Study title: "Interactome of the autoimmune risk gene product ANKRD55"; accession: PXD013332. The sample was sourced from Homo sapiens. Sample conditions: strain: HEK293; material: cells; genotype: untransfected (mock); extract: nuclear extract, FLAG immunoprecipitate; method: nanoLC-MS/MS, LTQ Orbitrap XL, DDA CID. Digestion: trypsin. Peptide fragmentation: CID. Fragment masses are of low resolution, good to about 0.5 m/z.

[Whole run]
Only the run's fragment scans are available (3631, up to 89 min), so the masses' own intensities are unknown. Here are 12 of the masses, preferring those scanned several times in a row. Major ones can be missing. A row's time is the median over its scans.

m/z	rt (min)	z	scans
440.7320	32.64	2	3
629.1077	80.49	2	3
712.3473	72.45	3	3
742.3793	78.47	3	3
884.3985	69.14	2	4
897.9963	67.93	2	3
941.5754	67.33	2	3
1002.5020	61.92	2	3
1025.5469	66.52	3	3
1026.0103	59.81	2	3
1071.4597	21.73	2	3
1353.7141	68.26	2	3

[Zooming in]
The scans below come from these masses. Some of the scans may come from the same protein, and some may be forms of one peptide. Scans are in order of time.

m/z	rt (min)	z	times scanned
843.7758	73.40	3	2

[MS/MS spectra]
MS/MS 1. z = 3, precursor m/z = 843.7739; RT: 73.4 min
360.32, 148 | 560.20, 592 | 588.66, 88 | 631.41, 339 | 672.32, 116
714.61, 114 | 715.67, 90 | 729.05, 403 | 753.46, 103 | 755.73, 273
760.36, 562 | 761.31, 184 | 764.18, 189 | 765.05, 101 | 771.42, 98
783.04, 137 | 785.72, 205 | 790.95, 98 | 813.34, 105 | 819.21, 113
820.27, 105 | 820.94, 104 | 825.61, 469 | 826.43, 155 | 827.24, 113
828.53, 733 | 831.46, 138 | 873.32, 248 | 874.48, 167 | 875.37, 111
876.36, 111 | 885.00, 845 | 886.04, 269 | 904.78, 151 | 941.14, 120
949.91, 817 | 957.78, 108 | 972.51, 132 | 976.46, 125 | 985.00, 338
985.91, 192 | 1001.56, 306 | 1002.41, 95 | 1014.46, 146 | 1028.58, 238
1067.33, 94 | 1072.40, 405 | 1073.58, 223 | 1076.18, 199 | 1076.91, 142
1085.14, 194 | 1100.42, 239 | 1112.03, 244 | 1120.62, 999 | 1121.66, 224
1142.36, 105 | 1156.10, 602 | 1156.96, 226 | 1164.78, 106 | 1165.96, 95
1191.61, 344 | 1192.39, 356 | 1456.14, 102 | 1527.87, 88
ID: SLEGDLEDLKDQIAQLEASLAAAK with an M+1 precursor [probable, 90%]
From: Lamin-B1 (LMNB1, P20700)
Fragment ions: 360.32 y4, 560.20 y6, 631.41 y7, 672.32 b12++, 714.61 y14++ or y20+++, 729.05 b13++, 760.36 y8, 761.31 y8 M+1, 764.18 b14++, 828.53 b15++, 873.32 y9, 874.48 y9 M+1, 885.00 b16++, 949.91 b17++, 957.78 y18++, 972.51 b9, 985.00 b18++, 1001.56 y10, 1002.41 y10 M+1, 1014.46 y19++, 1028.58 b19++, 1072.40 y11, 1073.58 y11 M+1, 1076.18 b20-H2O++, 1085.14 b20++, 1100.42 b10, 1120.62 b21++, 1156.10 b22++, 1164.78 y22++, 1191.61 b23++

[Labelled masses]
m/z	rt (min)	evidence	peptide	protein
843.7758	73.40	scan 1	SLEGDLEDLKDQIAQLEASLAAAK with an M+1 precursor	LMNB1